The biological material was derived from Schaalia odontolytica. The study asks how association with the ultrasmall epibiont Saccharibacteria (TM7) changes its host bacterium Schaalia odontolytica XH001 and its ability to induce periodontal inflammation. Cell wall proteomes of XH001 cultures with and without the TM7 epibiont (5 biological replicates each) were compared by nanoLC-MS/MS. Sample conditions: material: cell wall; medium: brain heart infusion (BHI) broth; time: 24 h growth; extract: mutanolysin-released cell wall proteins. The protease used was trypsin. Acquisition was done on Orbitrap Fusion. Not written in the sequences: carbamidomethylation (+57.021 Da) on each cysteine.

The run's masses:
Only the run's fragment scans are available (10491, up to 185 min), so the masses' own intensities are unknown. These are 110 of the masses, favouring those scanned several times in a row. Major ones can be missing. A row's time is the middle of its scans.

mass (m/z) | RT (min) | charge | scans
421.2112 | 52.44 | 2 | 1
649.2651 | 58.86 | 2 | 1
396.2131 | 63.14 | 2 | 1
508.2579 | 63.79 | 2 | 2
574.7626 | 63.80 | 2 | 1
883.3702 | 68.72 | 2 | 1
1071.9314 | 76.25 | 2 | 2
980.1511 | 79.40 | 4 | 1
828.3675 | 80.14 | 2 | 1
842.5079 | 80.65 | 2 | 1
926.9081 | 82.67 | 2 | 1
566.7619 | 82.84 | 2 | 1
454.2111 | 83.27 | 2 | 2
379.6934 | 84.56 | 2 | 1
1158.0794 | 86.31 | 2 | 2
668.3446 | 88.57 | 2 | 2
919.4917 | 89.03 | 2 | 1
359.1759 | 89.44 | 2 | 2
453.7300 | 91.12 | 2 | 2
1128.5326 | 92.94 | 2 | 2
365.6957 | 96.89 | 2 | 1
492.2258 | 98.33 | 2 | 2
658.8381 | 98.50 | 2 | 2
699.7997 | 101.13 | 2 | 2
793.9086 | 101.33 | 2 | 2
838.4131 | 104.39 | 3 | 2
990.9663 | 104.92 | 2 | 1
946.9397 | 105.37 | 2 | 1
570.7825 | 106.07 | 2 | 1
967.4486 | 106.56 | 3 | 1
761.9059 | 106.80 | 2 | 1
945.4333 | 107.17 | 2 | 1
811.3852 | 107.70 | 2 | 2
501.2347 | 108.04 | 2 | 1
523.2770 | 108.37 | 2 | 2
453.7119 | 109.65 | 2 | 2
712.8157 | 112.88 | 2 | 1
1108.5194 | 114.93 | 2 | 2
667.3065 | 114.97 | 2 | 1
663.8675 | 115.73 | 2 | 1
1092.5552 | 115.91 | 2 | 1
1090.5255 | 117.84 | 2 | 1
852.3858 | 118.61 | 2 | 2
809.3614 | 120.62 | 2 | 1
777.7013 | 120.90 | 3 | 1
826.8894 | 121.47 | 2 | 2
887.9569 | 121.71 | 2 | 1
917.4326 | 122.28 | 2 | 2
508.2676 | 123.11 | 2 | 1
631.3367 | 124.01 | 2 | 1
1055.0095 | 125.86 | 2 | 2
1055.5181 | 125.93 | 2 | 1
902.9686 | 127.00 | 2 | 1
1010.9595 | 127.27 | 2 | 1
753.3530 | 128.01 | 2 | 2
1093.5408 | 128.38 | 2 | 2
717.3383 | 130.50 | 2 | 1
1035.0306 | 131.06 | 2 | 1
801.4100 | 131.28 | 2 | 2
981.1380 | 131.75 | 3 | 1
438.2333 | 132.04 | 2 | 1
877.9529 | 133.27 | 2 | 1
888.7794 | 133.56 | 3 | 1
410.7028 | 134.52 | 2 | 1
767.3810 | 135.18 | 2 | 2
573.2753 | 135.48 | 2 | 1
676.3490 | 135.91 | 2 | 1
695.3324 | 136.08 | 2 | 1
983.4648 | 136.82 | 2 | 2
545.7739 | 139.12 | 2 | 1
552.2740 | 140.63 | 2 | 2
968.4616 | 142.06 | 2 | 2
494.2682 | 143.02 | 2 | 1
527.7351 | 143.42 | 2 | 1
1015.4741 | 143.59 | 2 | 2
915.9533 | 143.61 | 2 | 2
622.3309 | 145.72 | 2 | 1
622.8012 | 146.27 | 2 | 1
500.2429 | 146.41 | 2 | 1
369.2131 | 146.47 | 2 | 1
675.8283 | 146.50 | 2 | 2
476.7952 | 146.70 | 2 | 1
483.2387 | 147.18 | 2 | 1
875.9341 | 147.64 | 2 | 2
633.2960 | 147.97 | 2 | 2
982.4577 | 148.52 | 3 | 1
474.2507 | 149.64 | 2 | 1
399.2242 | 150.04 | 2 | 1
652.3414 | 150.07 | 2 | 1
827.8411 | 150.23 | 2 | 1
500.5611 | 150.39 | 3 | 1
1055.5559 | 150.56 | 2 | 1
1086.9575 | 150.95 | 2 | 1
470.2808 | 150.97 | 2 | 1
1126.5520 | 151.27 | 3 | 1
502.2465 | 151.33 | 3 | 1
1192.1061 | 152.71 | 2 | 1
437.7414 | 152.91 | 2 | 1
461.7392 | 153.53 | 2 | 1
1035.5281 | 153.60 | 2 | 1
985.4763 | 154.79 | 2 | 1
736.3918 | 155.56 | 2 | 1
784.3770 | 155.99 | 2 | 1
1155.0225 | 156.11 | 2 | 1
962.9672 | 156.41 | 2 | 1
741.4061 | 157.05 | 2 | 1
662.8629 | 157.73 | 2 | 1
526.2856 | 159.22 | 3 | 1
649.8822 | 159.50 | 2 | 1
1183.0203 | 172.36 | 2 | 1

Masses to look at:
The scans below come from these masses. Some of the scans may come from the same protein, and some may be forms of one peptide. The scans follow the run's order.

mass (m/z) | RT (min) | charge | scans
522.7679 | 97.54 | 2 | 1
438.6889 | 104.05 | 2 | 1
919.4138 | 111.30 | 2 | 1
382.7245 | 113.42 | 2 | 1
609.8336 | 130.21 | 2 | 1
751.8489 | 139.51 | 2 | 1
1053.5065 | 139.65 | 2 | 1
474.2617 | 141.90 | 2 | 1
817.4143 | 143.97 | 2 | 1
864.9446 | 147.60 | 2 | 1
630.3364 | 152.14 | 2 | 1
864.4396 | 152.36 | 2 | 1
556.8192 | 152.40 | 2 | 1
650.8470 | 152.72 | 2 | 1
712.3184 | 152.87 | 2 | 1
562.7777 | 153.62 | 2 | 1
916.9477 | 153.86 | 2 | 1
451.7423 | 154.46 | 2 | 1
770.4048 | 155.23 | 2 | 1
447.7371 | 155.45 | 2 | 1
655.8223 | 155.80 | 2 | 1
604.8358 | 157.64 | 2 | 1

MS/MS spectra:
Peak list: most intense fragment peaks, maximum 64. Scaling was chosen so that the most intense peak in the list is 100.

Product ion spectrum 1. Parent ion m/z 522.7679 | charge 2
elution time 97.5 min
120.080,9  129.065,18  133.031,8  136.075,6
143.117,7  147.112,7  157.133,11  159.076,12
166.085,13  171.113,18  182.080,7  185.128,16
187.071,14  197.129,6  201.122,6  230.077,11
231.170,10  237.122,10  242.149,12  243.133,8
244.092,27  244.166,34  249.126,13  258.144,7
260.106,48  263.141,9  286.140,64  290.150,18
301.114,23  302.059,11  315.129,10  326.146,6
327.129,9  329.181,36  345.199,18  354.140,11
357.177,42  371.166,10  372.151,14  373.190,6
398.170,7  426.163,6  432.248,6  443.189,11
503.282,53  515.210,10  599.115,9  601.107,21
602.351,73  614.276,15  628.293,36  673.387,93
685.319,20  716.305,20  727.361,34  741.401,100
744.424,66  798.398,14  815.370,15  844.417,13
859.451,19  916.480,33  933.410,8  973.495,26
Ions assigned: {"y(1) +K": 147.11, "y(2) +P": 244.17, "y(4) +ST": 432.25, "y(5) +A": 503.28, "y(6) +V": 602.35, "y(7) +A": 673.39, "y(8) +A": 744.42, "y(9) +D": 859.45, "y(10) +G": 916.48, "y(11) +G": 973.50, "b(2) +AG": 129.07, "b(4) +GD": 301.11, "b(5) +A": 372.15, "b(6) +A": 443.19, "b(5)-H2O": 354.14, "int. GGD": 230.08, "int. AAV": 242.15, "int. GDA": 244.09, "int. VAS": 258.14, "int. STP": 286.14, "int. GDAA": 315.13, "int. AVAS": 329.18, "int. DAAV": 357.18}
Ranked matches: {"AGGDAAVASTPK": "firm, 99%"}
Source protein: dTDP-4-dehydrorhamnose reductase (CYJ22_06980, A0A2I1HZ69)

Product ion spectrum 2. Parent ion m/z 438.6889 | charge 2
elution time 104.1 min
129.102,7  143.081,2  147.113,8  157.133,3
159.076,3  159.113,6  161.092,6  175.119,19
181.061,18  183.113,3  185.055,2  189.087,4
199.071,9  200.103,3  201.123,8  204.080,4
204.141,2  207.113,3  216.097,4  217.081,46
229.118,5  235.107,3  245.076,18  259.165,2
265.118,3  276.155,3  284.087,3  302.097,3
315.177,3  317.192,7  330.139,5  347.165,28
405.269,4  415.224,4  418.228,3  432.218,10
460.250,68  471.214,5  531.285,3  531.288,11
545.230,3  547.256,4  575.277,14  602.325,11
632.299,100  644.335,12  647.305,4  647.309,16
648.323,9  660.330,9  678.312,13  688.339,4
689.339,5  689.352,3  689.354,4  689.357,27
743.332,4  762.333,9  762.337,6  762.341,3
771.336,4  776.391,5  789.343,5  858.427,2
Ions assigned: {"y(1) +R": 175.12, "y(3) +GD": 347.17, "y(4) +L": 460.25, "y(5) +D": 575.28, "y(6) +G": 632.30, "b(2) +DE": 245.08, "b(3) +G": 302.10, "y(3)-NH3": 330.14, "y(7)-H2O": 743.33, "b(3)-H2O": 284.09, "a(2)": 217.08, "int. DL-CO": 201.12, "int. DL": 229.12}
Ranked matches: {"DEGDLGDR": "firm, 99%"}
Source protein: CRP-like cAMP-activated global transcriptional regulator (APY09_02145, A0A0V8RYL8)

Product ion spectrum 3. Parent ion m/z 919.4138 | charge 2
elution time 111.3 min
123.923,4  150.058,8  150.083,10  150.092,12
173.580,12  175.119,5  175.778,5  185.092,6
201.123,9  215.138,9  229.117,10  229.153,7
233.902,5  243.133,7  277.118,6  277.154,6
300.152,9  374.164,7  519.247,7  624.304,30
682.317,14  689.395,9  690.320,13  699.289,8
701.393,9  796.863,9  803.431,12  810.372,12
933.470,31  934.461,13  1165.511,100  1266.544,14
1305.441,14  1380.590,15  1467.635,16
Ions assigned: {"y(1) +R": 175.12, "y(5)": 519.25, "y(6) +Y": 682.32, "y(7) +Q": 810.37, "y(10) +PEE": 1165.51, "y(11) +T": 1266.54, "y(12) +N": 1380.59, "y(13) +S": 1467.64, "b(2) +VE": 229.12, "b(3) +A": 300.15, "a(2)": 201.12, "int. ASNT": 374.16}
Ranked matches: {"VEAASNTPEEQYSAGER": "firm, 99%"}
Source protein: NADH-quinone oxidoreductase subunit I (nuoI, A0A0V8S039)

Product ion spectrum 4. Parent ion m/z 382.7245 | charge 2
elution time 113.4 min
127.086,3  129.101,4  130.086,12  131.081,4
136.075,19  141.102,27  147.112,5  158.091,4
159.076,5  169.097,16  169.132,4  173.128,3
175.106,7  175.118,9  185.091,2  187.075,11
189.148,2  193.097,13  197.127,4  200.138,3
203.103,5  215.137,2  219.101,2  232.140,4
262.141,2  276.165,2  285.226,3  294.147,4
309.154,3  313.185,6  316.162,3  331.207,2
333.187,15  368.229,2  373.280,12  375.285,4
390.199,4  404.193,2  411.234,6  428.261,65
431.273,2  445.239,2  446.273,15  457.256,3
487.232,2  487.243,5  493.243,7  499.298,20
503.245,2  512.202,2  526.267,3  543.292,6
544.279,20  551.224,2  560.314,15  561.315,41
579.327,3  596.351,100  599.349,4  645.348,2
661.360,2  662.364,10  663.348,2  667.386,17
Ions assigned: {"y(1) +R": 175.12, "y(2) +G": 232.14, "y(3) +V": 331.21, "y(4) +P": 428.26, "y(5) +A": 499.30, "y(6) +P": 596.35, "y(7) +A": 667.39, "b(2) +PA": 169.10, "y(1)-NH3": 158.09, "y(4)-NH3": 411.23, "y(6)-NH3": 579.33, "a(2)": 141.10, "int. PV-CO": 169.13, "int. PV": 197.13}
Ranked matches: {"PAPAPVGR": "firm, 99%"}
Source protein: dTDP-4-dehydrorhamnose reductase (CYJ22_06980, A0A2I1HZ69)

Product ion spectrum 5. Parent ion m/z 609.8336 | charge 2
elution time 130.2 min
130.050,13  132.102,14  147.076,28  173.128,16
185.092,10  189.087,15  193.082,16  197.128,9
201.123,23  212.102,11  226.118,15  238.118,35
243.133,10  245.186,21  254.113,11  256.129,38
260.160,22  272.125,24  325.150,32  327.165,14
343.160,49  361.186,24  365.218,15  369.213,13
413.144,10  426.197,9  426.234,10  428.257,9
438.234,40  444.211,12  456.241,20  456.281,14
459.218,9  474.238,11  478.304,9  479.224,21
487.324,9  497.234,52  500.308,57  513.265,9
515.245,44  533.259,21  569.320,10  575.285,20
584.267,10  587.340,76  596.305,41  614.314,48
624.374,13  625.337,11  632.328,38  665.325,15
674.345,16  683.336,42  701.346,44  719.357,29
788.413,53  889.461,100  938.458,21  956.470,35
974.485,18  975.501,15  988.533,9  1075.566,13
Ions assigned: {"y(1) +L": 132.10, "y(2) +L": 245.19, "y(5) +PAS": 500.31, "y(6) +S": 587.34, "b(2) +ST": 189.09, "b(6)": 533.26, "b(7) +V": 632.33, "b(8) +S": 719.36, "b(11) +PAS": 974.49, "b(3)-H2O": 272.13, "b(4)-H2O": 343.16, "b(5)-H2O": 444.21, "b(6)-H2O": 515.25, "b(7)-H2O": 614.31, "b(8)-H2O": 701.35, "b(11)-H2O": 956.47, "int. SPA-H2O": 238.12, "int. SPA": 256.13, "int. PASL": 369.21}
Ranked matches: {"STTATAVSPASLL": "firm, 99%"}
Source protein: CRP-like cAMP-activated global transcriptional regulator (APY09_02145, A0A0V8RYL8)

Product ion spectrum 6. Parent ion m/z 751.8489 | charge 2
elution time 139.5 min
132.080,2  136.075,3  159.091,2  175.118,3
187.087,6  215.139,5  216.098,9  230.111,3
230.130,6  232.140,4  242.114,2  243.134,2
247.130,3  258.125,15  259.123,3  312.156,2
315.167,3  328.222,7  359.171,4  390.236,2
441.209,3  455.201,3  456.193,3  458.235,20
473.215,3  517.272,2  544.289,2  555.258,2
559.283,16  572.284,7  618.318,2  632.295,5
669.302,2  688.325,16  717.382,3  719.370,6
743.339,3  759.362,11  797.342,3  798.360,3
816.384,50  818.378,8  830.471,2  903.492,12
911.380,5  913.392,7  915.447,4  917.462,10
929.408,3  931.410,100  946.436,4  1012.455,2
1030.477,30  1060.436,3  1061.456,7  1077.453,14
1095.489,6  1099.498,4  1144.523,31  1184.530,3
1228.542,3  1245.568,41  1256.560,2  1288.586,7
Ions assigned: {"y(1) +R": 175.12, "y(2) +G": 232.14, "y(4) +PE": 458.24, "y(5) +T": 559.28, "y(6) +E": 688.33, "y(7) +A": 759.36, "y(8) +G": 816.38, "y(9) +D": 931.41, "y(10) +V": 1030.48, "y(11) +N": 1144.52, "y(12) +T": 1245.57, "b(2) +AW": 258.13, "b(3) +T": 359.17, "b(4) +N": 473.22, "b(5) +V": 572.28, "y(4)-NH3": 441.21, "y(9)-H2O": 913.39, "y(12)-NH3": 1228.54, "b(4)-H2O": 455.20, "b(5)-NH3": 555.26, "b(6)-H2O": 669.30, "a(2)": 230.13, "a(5)": 544.29, "p-NH3++": 743.34, "int. TN": 216.10, "int. TNV": 315.17, "W immonium": 159.09}
Ranked matches: {"AWTNVDGAETPEGR": "firm, 99%"}
Source protein: dTDP-4-dehydrorhamnose reductase (CYJ22_06980, A0A2I1HZ69)

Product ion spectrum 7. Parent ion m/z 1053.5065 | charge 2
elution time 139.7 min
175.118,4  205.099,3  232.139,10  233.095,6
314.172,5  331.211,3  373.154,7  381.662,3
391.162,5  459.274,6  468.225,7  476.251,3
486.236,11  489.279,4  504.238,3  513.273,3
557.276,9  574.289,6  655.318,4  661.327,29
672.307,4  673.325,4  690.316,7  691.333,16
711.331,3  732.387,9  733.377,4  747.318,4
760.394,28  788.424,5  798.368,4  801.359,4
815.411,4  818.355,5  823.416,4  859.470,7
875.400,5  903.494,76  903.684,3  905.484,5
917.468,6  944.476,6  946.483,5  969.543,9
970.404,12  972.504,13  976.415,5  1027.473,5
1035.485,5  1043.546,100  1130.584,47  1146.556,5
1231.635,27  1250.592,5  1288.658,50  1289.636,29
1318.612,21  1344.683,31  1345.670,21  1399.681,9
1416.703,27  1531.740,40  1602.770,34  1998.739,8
Ions assigned: {"y(1) +R": 175.12, "y(2) +G": 232.14, "y(3) +V": 331.21, "y(4) +Q": 459.27, "y(5) +D": 574.29, "y(6) +S": 661.33, "y(7) +V": 760.39, "y(8) +V": 859.47, "y(9) +S": 946.48, "y(10) +P": 1043.55, "y(11) +S": 1130.58, "y(12) +T": 1231.64, "y(13) +G": 1288.66, "y(14) +Q": 1416.70, "y(15) +D": 1531.74, "y(16) +A": 1602.77, "b(2) +TM": 233.10, "b(4) +AS": 391.16, "b(7) +LAD": 690.32, "b(9) +QG": 875.40, "y(10)-H2O++": 513.27, "y(14)-NH3": 1399.68, "b(4)-H2O": 373.15, "b(5)-H2O": 486.24, "b(6)-H2O": 557.28, "b(7)-H2O": 672.31, "b(8)-NH3": 801.36, "a(2)": 205.10}
Ranked matches: {"TMASLADQGTSPSVVSDQVGR": "firm, 99%"}
Source protein: dTDP-4-dehydrorhamnose reductase (CYJ22_06980, A0A2I1HZ69)

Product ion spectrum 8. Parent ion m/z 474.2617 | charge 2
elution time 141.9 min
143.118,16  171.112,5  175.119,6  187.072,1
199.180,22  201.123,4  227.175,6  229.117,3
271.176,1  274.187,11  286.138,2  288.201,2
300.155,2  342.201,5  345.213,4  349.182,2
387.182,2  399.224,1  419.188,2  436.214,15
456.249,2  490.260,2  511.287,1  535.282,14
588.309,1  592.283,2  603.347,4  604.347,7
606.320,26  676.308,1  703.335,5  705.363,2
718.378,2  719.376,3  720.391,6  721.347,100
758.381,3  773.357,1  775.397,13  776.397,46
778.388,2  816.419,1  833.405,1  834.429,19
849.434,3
Ions assigned: {"y(1) +R": 175.12, "y(3) +SS": 349.18, "y(4) +S": 436.21, "y(5) +V": 535.28, "y(6) +A": 606.32, "y(7) +D": 721.35, "y(8) +L": 834.43, "b(2) +LL": 227.18, "b(3) +D": 342.20, "y(4)-NH3": 419.19, "y(6)-H2O": 588.31, "y(7)-H2O": 703.34, "y(8)-H2O": 816.42, "a(2)": 199.18, "int. AV-CO": 143.12, "int. AV": 171.11, "int. DA": 187.07, "int. LD-CO": 201.12, "int. LD": 229.12, "int. DAV": 286.14, "int. LDA": 300.16, "int. LDAV": 399.22}
Ranked matches: {"LLDAVSSSR": "firm, 99%"}
Source protein: Heptaprenyl diphosphate synthase component 2 (hepT, A0A2X0U3S2)

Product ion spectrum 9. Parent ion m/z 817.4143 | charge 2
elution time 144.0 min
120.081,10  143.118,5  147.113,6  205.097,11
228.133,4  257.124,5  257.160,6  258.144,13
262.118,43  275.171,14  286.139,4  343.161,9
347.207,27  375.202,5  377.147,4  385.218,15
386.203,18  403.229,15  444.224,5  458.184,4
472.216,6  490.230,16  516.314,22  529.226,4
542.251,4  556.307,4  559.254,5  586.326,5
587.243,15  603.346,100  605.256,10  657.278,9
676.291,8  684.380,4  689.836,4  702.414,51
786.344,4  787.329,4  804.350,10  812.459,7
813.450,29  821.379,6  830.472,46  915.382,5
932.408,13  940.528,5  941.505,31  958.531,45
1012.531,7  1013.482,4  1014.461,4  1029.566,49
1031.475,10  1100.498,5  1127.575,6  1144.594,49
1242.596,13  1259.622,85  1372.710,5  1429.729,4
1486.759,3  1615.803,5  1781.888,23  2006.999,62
Ions assigned: {"y(1) +K": 147.11, "y(2) +Q": 275.17, "y(3) +Q": 403.23, "y(4) +L": 516.31, "y(5) +S": 603.35, "y(6) +V": 702.41, "y(7) +Q": 830.47, "y(8) +Q": 958.53, "y(9) +A": 1029.57, "y(10) +D": 1144.59, "y(11) +D": 1259.62, "y(12) +L": 1372.71, "y(13) +G": 1429.73, "y(14) +G": 1486.76, "b(2) +FG": 205.10, "b(3) +G": 262.12, "b(4) +L": 375.20, "b(5) +D": 490.23, "b(6) +D": 605.26, "b(7) +A": 676.29, "b(8) +Q": 804.35, "b(9) +Q": 932.41, "b(10) +V": 1031.48, "y(2)-H2O": 257.16, "y(2)-NH3": 258.14, "y(3)-H2O": 385.22, "y(3)-NH3": 386.20, "y(7)-H2O": 812.46, "y(7)-NH3": 813.45, "y(8)-H2O": 940.53, "y(8)-NH3": 941.51, "y(10)-NH3": 1127.58, "y(11)-NH3": 1242.60, "b(5)-H2O": 472.22, "b(6)-H2O": 587.24, "b(8)-H2O": 786.34, "b(8)-NH3": 787.33, "b(9)-NH3": 915.38, "b(10)-NH3": 1014.46, "b(11)-H2O": 1100.50, "a(4)": 347.21, "int. QV": 228.13, "int. QQ": 257.12, "int. GLD": 286.14, "int. GGLD": 343.16, "F immonium": 120.08}
Ranked matches: {"FGGLDDAQQVSLQQK": "firm, 99%"}
Source protein: CRP-like cAMP-activated global transcriptional regulator (APY09_02145, A0A0V8RYL8)

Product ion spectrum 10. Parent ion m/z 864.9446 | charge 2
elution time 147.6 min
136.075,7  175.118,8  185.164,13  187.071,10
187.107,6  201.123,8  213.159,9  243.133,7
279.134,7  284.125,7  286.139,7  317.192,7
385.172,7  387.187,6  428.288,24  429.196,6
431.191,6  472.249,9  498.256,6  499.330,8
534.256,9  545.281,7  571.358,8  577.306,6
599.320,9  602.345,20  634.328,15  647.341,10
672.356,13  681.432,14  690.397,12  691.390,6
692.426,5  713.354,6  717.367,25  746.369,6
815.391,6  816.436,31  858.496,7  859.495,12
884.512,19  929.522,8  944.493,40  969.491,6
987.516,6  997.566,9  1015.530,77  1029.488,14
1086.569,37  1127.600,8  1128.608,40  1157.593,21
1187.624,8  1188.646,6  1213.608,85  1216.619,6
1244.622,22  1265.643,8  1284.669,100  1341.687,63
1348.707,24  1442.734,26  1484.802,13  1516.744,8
Ions assigned: {"y(1) +R": 175.12, "y(3) +AA": 317.19, "y(5) +WV": 602.35, "y(6) +D": 717.37, "y(7) +V": 816.44, "y(8) +Q": 944.49, "y(9) +A": 1015.53, "y(10) +A": 1086.57, "y(11) +T": 1187.62, "y(12) +P": 1284.67, "y(13) +G": 1341.69, "y(14) +T": 1442.73, "b(2) +GE": 187.07, "b(3) +V": 286.14, "b(4) +T": 387.19, "y(12)-NH3++": 634.33, "int. VT": 201.12}
Ranked matches: {"GEVTGPTAAQVDWVAAR with an M+1 precursor": "firm, 99%"}
Source protein: NADH-quinone oxidoreductase subunit I (nuoI, A0A0V8S039)

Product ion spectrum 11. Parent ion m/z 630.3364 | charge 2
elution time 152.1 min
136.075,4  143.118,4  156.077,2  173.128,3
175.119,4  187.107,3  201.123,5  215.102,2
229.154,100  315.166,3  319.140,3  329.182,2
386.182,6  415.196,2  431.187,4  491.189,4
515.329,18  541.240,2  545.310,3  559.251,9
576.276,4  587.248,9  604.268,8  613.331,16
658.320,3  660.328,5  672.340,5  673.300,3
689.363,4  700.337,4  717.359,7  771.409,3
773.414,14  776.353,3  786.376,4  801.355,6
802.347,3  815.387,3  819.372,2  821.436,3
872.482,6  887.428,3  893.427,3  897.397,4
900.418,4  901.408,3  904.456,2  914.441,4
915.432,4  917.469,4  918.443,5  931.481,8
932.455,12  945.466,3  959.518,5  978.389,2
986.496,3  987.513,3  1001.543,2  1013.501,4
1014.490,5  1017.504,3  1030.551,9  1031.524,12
Ions assigned: {"y(2) +PL": 229.15, "b(6)": 604.27, "b(7) +I": 717.36, "b(9) +SQ": 932.46, "b(10) +V": 1031.52, "b(6)-NH3": 587.25, "b(7)-NH3": 700.34, "b(8)-H2O": 786.38, "b(9)-H2O": 914.44, "b(9)-NH3": 915.43, "b(10)-H2O": 1013.50, "b(10)-NH3": 1014.49, "a(2)": 143.12, "a(6)": 576.28, "a(7)": 689.36, "a(9)": 904.46, "int. IS-CO": 173.13, "int. IS": 201.12, "int. SQV": 315.17, "int. GNF": 319.14, "int. ISQ": 329.18}
Ranked matches: {"IGDGNFISQVPL": "fair, 80%"}
Source protein: CRP-like cAMP-activated global transcriptional regulator (APY09_02145, A0A0V8RYL8), if the peptide is right

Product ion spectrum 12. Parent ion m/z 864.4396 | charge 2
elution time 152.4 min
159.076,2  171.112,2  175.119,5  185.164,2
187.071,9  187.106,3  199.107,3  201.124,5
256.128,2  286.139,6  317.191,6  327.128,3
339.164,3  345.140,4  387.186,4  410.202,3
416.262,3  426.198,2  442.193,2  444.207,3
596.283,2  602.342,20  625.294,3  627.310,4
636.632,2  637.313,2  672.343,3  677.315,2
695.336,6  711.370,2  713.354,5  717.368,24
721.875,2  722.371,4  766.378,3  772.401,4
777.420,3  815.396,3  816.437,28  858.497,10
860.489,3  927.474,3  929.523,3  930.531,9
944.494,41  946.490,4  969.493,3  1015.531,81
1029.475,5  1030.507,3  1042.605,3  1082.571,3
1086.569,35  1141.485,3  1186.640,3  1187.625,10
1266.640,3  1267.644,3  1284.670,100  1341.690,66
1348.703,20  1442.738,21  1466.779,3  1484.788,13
Ions assigned: {"y(1) +R": 175.12, "y(3) +AA": 317.19, "y(4) +V": 416.26, "y(5) +W": 602.34, "y(6) +D": 717.37, "y(7) +V": 816.44, "y(8) +Q": 944.49, "y(9) +A": 1015.53, "y(10) +A": 1086.57, "y(11) +T": 1187.63, "y(12) +P": 1284.67, "y(13) +G": 1341.69, "y(14) +T": 1442.74, "y(14)++": 721.88, "b(2) +GE": 187.07, "b(3) +V": 286.14, "b(4) +T": 387.19, "b(5) +G": 444.21, "y(8)-NH3": 927.47, "y(12)-NH3": 1267.64, "b(5)-H2O": 426.20, "b(8)-H2O": 695.34, "b(9)-H2O": 766.38, "a(2)": 159.08, "int. VA": 171.11, "int. PT": 199.11, "int. VT": 201.12, "int. TGP": 256.13}
Ranked matches: {"GEVTGPTAAQVDWVAAR": "firm, 99%"}
Source protein: NADH-quinone oxidoreductase subunit I (nuoI, A0A0V8S039)

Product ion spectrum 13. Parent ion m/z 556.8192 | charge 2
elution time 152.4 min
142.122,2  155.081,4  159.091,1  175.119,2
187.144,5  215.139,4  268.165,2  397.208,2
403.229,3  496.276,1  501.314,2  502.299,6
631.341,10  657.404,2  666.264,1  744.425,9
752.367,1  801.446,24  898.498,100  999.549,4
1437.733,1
Ions assigned: {"y(1) +R": 175.12, "y(3) +VE": 403.23, "y(4) +V": 502.30, "y(5) +E": 631.34, "y(6) +L": 744.43, "y(7) +G": 801.45, "y(8) +P": 898.50, "y(9) +T": 999.55, "b(2) +IT": 215.14, "a(2)": 187.14, "int. PG": 155.08, "int. PGL": 268.17, "int. PGLE": 397.21, "int. PGLEV": 496.28}
Ranked matches: {"ITPGLEVVER": "firm, 99%"}
Source protein: Heptaprenyl diphosphate synthase component 2 (hepT, A0A2X0U3S2)

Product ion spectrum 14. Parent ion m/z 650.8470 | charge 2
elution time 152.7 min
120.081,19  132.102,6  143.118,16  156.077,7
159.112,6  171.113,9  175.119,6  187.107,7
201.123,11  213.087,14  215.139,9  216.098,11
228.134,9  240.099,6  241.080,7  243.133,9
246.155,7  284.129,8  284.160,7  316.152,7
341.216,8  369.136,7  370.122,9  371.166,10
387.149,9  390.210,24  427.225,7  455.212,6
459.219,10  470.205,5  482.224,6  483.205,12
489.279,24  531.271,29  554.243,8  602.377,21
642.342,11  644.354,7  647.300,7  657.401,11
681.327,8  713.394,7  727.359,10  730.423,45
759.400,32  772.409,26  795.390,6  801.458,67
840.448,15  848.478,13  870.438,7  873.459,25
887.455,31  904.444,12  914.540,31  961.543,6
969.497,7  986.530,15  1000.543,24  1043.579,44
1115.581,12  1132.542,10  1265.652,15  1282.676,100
Ions assigned: {"y(1) +R": 175.12, "y(4) +GAS": 390.21, "y(5) +V": 489.28, "y(7) +QL": 730.42, "y(8) +A": 801.46, "y(9) +L": 914.54, "y(10) +E": 1043.58, "b(3) +QEE": 387.15, "y(7)-NH3": 713.39, "b(2)-H2O": 240.10, "b(2)-NH3": 241.08, "b(3)-H2O": 369.14, "b(3)-NH3": 370.12, "b(4)-H2O": 482.22, "b(4)-NH3": 483.21, "b(5)-NH3": 554.24, "b(6)-H2O": 681.33, "b(7)-NH3": 795.39, "int. GAS": 216.10, "int. VGA": 228.13, "int. QLV": 341.22}
Ranked matches: {"QEELAQLVGASR": "firm, 99%"}
Source protein: CRP-like cAMP-activated global transcriptional regulator (APY09_02145, A0A0V8RYL8)

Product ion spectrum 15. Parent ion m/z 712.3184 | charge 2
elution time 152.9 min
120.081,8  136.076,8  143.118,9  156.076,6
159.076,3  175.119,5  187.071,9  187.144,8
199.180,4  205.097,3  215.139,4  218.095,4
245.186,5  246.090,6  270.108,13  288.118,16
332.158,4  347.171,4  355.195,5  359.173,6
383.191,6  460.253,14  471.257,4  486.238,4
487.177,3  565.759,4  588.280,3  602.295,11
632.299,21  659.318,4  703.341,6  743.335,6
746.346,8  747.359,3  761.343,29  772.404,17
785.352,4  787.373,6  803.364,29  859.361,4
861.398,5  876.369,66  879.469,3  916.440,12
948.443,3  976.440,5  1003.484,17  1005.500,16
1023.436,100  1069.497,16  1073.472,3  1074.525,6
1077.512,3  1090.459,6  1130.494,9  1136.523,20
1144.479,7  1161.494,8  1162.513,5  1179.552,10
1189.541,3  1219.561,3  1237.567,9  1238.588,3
Against scan 2, this peptide measures about 547.26 Da heavier. Recurring here: that scan's y(1), y(3), y(4) and y(6).
Ions assigned: {"y(1) +R": 175.12, "y(3) +GD": 347.17, "y(4) +L": 460.25, "y(6) +GD": 632.30, "y(7) +E": 761.34, "y(8) +D": 876.37, "y(9) +F": 1023.44, "y(10) +L": 1136.52, "y(11) +T": 1237.57, "b(2) +GE": 187.07, "b(3) +T": 288.12, "y(7)-H2O": 743.34, "y(11)-H2O": 1219.56, "b(3)-H2O": 270.11, "b(4)-H2O": 383.19, "a(2)": 159.08, "int. TL-CO": 187.14, "int. TL": 215.14, "F immonium": 120.08}
Ranked matches: {"GETLFDEGDLGDR": "firm, 99%"}
Source protein: CRP-like cAMP-activated global transcriptional regulator (APY09_02145, A0A0V8RYL8)

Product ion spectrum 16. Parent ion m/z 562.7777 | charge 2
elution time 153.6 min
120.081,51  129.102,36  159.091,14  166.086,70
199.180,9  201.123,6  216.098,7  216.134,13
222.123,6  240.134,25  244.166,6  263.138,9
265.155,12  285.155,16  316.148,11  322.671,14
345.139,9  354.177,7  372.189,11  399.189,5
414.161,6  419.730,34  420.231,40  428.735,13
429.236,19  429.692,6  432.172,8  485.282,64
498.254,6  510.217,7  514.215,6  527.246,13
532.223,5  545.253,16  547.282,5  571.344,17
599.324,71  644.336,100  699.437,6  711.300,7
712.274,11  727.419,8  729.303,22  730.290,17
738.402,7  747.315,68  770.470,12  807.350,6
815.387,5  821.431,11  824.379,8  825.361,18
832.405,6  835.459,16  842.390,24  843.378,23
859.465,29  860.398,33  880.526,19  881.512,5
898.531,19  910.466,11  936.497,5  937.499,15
Ions assigned: {"y(1) +F": 166.09, "y(2) +V": 265.16, "b(2) +TN": 216.10, "b(3) +E": 345.14, "b(4) +S": 432.17, "b(5) +L": 545.25, "b(7) +SD": 747.32, "b(8) +L": 860.40, "b(4)-H2O": 414.16, "b(5)-H2O": 527.25, "b(7)-H2O": 729.30, "b(7)-NH3": 730.29, "b(8)-H2O": 842.39, "b(8)-NH3": 843.38, "a(8)": 832.41, "int. LSD": 316.15, "int. LSDL": 429.24, "F immonium": 120.08}
Ranked matches: {"TNESLSDLVF": "firm, 99%"}
Source protein: CRP-like cAMP-activated global transcriptional regulator (APY09_02145, A0A0V8RYL8)

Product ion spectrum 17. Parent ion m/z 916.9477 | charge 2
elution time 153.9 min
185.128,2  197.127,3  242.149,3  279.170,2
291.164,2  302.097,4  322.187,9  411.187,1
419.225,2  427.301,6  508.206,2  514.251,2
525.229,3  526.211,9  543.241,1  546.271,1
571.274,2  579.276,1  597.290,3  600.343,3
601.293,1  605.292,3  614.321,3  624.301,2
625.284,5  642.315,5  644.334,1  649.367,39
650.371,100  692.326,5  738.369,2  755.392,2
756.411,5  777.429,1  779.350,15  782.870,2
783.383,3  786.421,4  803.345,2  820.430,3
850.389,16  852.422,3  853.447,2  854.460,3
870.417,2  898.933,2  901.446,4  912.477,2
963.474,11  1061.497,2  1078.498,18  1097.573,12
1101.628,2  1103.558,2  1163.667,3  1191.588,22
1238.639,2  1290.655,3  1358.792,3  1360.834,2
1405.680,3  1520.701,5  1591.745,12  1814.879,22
Ions assigned: {"y(3) +SGK": 291.16, "y(4) +Q": 419.23, "y(6) +GE": 605.29, "y(7) +S": 692.33, "y(8) +S": 779.35, "y(9) +A": 850.39, "y(10) +L": 963.47, "y(11) +D": 1078.50, "y(12) +L": 1191.59, "y(13) +V": 1290.66, "y(14) +D": 1405.68, "y(15) +D": 1520.70, "y(16) +A": 1591.75, "b(2) +QI": 242.15, "b(5) +ADD": 543.24, "b(6) +V": 642.32, "b(7) +L": 755.39, "b(8) +D": 870.42, "b(4)-NH3": 411.19, "b(5)-H2O": 525.23, "b(5)-NH3": 526.21, "b(6)-H2O": 624.30, "b(6)-NH3": 625.28, "b(7)-NH3": 738.37, "b(8)-H2O": 852.42, "int. ADD": 302.10}
Ranked matches: {"QIADDVLDLASSGEQSGK": "firm, 99%"}
Source protein: Heptaprenyl diphosphate synthase component 2 (hepT, A0A2X0U3S2)

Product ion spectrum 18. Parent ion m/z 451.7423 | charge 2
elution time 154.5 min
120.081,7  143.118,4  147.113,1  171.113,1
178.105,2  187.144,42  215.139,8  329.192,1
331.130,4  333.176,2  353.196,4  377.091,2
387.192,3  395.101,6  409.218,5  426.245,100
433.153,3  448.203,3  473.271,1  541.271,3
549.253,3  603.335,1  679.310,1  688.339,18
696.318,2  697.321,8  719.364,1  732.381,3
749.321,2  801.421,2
Ions assigned: {"y(3) +GPR": 329.19, "y(4) +P": 426.25, "y(5) +D": 541.27, "y(6) +F": 688.34, "y(7) +L": 801.42, "b(2) +TL": 215.14, "y(4)-NH3": 409.22, "a(2)": 187.14, "F immonium": 120.08}
Ranked matches: {"TLFDPGPR": "firm, 99%"}
Source protein: CRP-like cAMP-activated global transcriptional regulator (APY09_02145, A0A0V8RYL8)

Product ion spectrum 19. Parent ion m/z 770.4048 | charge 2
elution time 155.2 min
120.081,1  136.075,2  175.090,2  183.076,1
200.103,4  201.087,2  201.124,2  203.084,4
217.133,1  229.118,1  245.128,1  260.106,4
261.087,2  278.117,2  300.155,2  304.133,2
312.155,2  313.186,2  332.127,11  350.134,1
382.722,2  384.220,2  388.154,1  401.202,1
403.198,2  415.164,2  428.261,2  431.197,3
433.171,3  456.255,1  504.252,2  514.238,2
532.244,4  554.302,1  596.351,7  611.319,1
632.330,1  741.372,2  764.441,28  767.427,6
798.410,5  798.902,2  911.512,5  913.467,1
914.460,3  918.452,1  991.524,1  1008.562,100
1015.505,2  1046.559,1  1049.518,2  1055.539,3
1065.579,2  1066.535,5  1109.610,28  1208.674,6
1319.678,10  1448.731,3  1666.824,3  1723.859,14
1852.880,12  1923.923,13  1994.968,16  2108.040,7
Ions assigned: {"y(4)": 428.26, "y(6) +PA": 596.35, "y(8) +PA": 764.44, "y(8)++": 382.72, "y(9) +F": 911.51, "y(9)++": 456.26, "y(10) +P": 1008.56, "y(11) +T": 1109.61, "y(12) +V": 1208.67, "b(2) +MA": 203.08, "b(3) +E": 332.13, "b(4) +V": 431.20, "b(5) +T": 532.24, "y(10)-NH3": 991.52, "b(5)-H2O": 514.24, "a(2)": 175.09, "a(3)": 304.13, "a(4)": 403.20, "a(5)": 504.25, "int. AE-H2O": 183.08, "int. AE": 201.09, "int. VT": 201.12, "int. PF-CO": 217.13, "int. EV": 229.12, "int. PF": 245.13, "int. AEV": 300.16, "int. AEVT": 401.20, "F immonium": 120.08}
Ranked matches: {"MAEVTPFPAPAPVGR": "firm, 99%"}
Source protein: dTDP-4-dehydrorhamnose reductase (CYJ22_06980, A0A2I1HZ69)

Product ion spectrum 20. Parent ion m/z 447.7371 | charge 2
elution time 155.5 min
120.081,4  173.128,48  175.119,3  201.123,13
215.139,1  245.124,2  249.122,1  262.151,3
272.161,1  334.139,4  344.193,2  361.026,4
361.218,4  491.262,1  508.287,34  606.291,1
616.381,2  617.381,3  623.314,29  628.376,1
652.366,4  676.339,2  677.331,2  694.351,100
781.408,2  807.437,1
Ions assigned: {"y(1) +R": 175.12, "y(2) +S": 262.15, "y(3) +V": 361.22, "y(4) +F": 508.29, "y(5) +D": 623.31, "y(6) +A": 694.35, "y(7) +L": 807.44, "b(2) +SL": 201.12, "b(3) +A": 272.16, "y(2)-NH3": 245.12, "y(3)-NH3": 344.19, "y(4)-NH3": 491.26, "y(5)-NH3": 606.29, "y(6)-H2O": 676.34, "y(6)-NH3": 677.33, "a(2)": 173.13, "int. ADF": 334.14, "F immonium": 120.08}
Ranked matches: {"SLADFVSR": "firm, 99%"}
Source protein: CRP-like cAMP-activated global transcriptional regulator (APY09_02145, A0A0V8RYL8)

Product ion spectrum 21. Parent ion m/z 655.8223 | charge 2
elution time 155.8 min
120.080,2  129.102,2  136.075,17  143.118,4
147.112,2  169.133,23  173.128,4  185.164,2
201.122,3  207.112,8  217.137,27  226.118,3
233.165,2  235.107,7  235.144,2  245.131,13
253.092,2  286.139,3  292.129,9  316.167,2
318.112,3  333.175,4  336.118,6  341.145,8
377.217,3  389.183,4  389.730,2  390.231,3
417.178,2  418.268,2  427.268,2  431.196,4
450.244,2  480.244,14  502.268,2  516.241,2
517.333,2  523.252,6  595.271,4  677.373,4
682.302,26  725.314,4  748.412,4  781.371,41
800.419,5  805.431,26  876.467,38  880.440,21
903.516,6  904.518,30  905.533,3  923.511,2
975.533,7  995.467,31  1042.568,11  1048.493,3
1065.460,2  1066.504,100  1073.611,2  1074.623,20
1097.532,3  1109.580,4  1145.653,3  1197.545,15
Ions assigned: {"y(1) +K": 147.11, "y(3) +GE": 333.18, "y(4) +F": 480.24, "y(5) +D": 595.27, "y(6) +S": 682.30, "y(7) +V": 781.37, "y(8) +V": 880.44, "y(9) +D": 995.47, "y(10) +A": 1066.50, "y(11) +M": 1197.55, "b(2) +LM": 245.13, "b(3) +A": 316.17, "b(4) +D": 431.20, "y(1)-H2O": 129.10, "y(10)-H2O": 1048.49, "a(2)": 217.14, "int. ADV": 286.14, "int. MAD": 318.11, "int. MADV": 417.18, "F immonium": 120.08}
Ranked matches: {"LMADVVSDFGEK": "good, 90%"}
Source protein: Heptaprenyl diphosphate synthase component 2 (hepT, A0A2X0U3S2)

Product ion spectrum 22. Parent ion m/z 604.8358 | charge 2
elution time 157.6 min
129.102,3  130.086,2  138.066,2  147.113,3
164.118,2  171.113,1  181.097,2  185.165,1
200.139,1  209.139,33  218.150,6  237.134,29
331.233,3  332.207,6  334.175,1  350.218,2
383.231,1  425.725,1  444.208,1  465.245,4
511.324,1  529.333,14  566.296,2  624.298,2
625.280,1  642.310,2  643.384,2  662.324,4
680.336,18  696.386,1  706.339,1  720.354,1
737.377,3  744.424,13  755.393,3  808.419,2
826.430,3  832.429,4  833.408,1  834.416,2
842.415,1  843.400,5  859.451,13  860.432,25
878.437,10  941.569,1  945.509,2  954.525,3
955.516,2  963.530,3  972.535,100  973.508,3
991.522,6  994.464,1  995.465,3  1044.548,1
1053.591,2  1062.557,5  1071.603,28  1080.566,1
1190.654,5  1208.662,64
Ions assigned: {"y(1) +K": 147.11, "y(2) +A": 218.15, "y(3) +L": 331.23, "y(5) +PT": 529.33, "y(7) +TN": 744.42, "y(8) +D": 859.45, "y(9) +L": 972.54, "y(10) +V": 1071.60, "b(2) +HV": 237.13, "b(3) +L": 350.22, "b(4) +D": 465.25, "b(5) +T": 566.30, "b(6) +N": 680.34, "b(8) +PT": 878.44, "b(9) +L": 991.52, "b(10) +A": 1062.56, "y(1)-H2O": 129.10, "y(1)-NH3": 130.09, "y(2)-H2O": 200.14, "y(5)-H2O": 511.32, "y(9)-H2O": 954.53, "y(9)-NH3": 955.52, "y(10)-H2O": 1053.59, "b(3)-H2O": 332.21, "b(6)-H2O": 662.32, "b(8)-H2O": 860.43, "b(9)-H2O": 973.51, "b(10)-H2O": 1044.55, "a(2)": 209.14, "a(9)": 963.53, "p": 1208.66, "int. PTLA": 383.23, "int. LDTN": 444.21}
Ranked matches: {"HVLDTNPTLAK": "firm, 99%"}
Source protein: CRP-like cAMP-activated global transcriptional regulator (APY09_02145, A0A0V8RYL8)

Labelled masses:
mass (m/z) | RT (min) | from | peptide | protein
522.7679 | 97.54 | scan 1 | AGGDAAVASTPK | dTDP-4-dehydrorhamnose reductase (A0A2I1HZ69)
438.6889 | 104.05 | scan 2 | DEGDLGDR | CRP-like cAMP-activated global transcriptional regulator (A0A0V8RYL8)
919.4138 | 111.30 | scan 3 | VEAASNTPEEQYSAGER | nuoI
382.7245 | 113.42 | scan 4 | PAPAPVGR | dTDP-4-dehydrorhamnose reductase (A0A2I1HZ69)
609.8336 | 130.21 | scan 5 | STTATAVSPASLL | CRP-like cAMP-activated global transcriptional regulator (A0A0V8RYL8)
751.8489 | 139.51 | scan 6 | AWTNVDGAETPEGR | dTDP-4-dehydrorhamnose reductase (A0A2I1HZ69)
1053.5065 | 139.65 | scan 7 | TMASLADQGTSPSVVSDQVGR | dTDP-4-dehydrorhamnose reductase (A0A2I1HZ69)
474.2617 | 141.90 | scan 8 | LLDAVSSSR | hepT
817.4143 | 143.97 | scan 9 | FGGLDDAQQVSLQQK | CRP-like cAMP-activated global transcriptional regulator (A0A0V8RYL8)
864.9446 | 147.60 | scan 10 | GEVTGPTAAQVDWVAAR with an M+1 precursor | nuoI
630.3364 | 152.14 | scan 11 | IGDGNFISQVPL (uncertain) | CRP-like cAMP-activated global transcriptional regulator (A0A0V8RYL8), if the peptide is right
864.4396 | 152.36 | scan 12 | GEVTGPTAAQVDWVAAR | nuoI
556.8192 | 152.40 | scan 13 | ITPGLEVVER | hepT
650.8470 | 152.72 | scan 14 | QEELAQLVGASR | CRP-like cAMP-activated global transcriptional regulator (A0A0V8RYL8)
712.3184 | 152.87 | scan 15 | GETLFDEGDLGDR | CRP-like cAMP-activated global transcriptional regulator (A0A0V8RYL8)
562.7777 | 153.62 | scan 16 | TNESLSDLVF | CRP-like cAMP-activated global transcriptional regulator (A0A0V8RYL8)
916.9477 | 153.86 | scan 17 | QIADDVLDLASSGEQSGK | hepT
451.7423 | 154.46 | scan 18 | TLFDPGPR | CRP-like cAMP-activated global transcriptional regulator (A0A0V8RYL8)
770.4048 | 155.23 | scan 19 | MAEVTPFPAPAPVGR | dTDP-4-dehydrorhamnose reductase (A0A2I1HZ69)
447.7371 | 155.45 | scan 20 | SLADFVSR | CRP-like cAMP-activated global transcriptional regulator (A0A0V8RYL8)
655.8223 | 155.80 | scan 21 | LMADVVSDFGEK | hepT
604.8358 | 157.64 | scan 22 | HVLDTNPTLAK | CRP-like cAMP-activated global transcriptional regulator (A0A0V8RYL8)

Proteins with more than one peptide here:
- Scans 1, 4, 6, 7 and 19: 5 peptides of dTDP-4-dehydrorhamnose reductase (CYJ22_06980, A0A2I1HZ69). These scans cover residues 178-192, 250-263, 321-332 and 351-371 of its 475 residues.
- Scans 2, 5, 9, 14, 15, 16, 18, 20 and 22: 9 peptides of CRP-like cAMP-activated global transcriptional regulator (APY09_02145, A0A0V8RYL8). These scans cover residues 14-28, 37-49, 85-105, 114-124, 137-146, 180-191 and 197-204 of its 227 residues. Scan 11 may belong here too.
- Scans 3, 10 and 12: 2 peptides of NADH-quinone oxidoreductase subunit I (nuoI, A0A0V8S039). These scans cover residues 90-106 and 183-199 of its 216 residues.
- Scans 8, 13, 17 and 21: 4 peptides of Heptaprenyl diphosphate synthase component 2 (hepT, A0A2X0U3S2). These scans cover residues 17-26, 28-36, 200-211 and 217-234 of its 337 residues.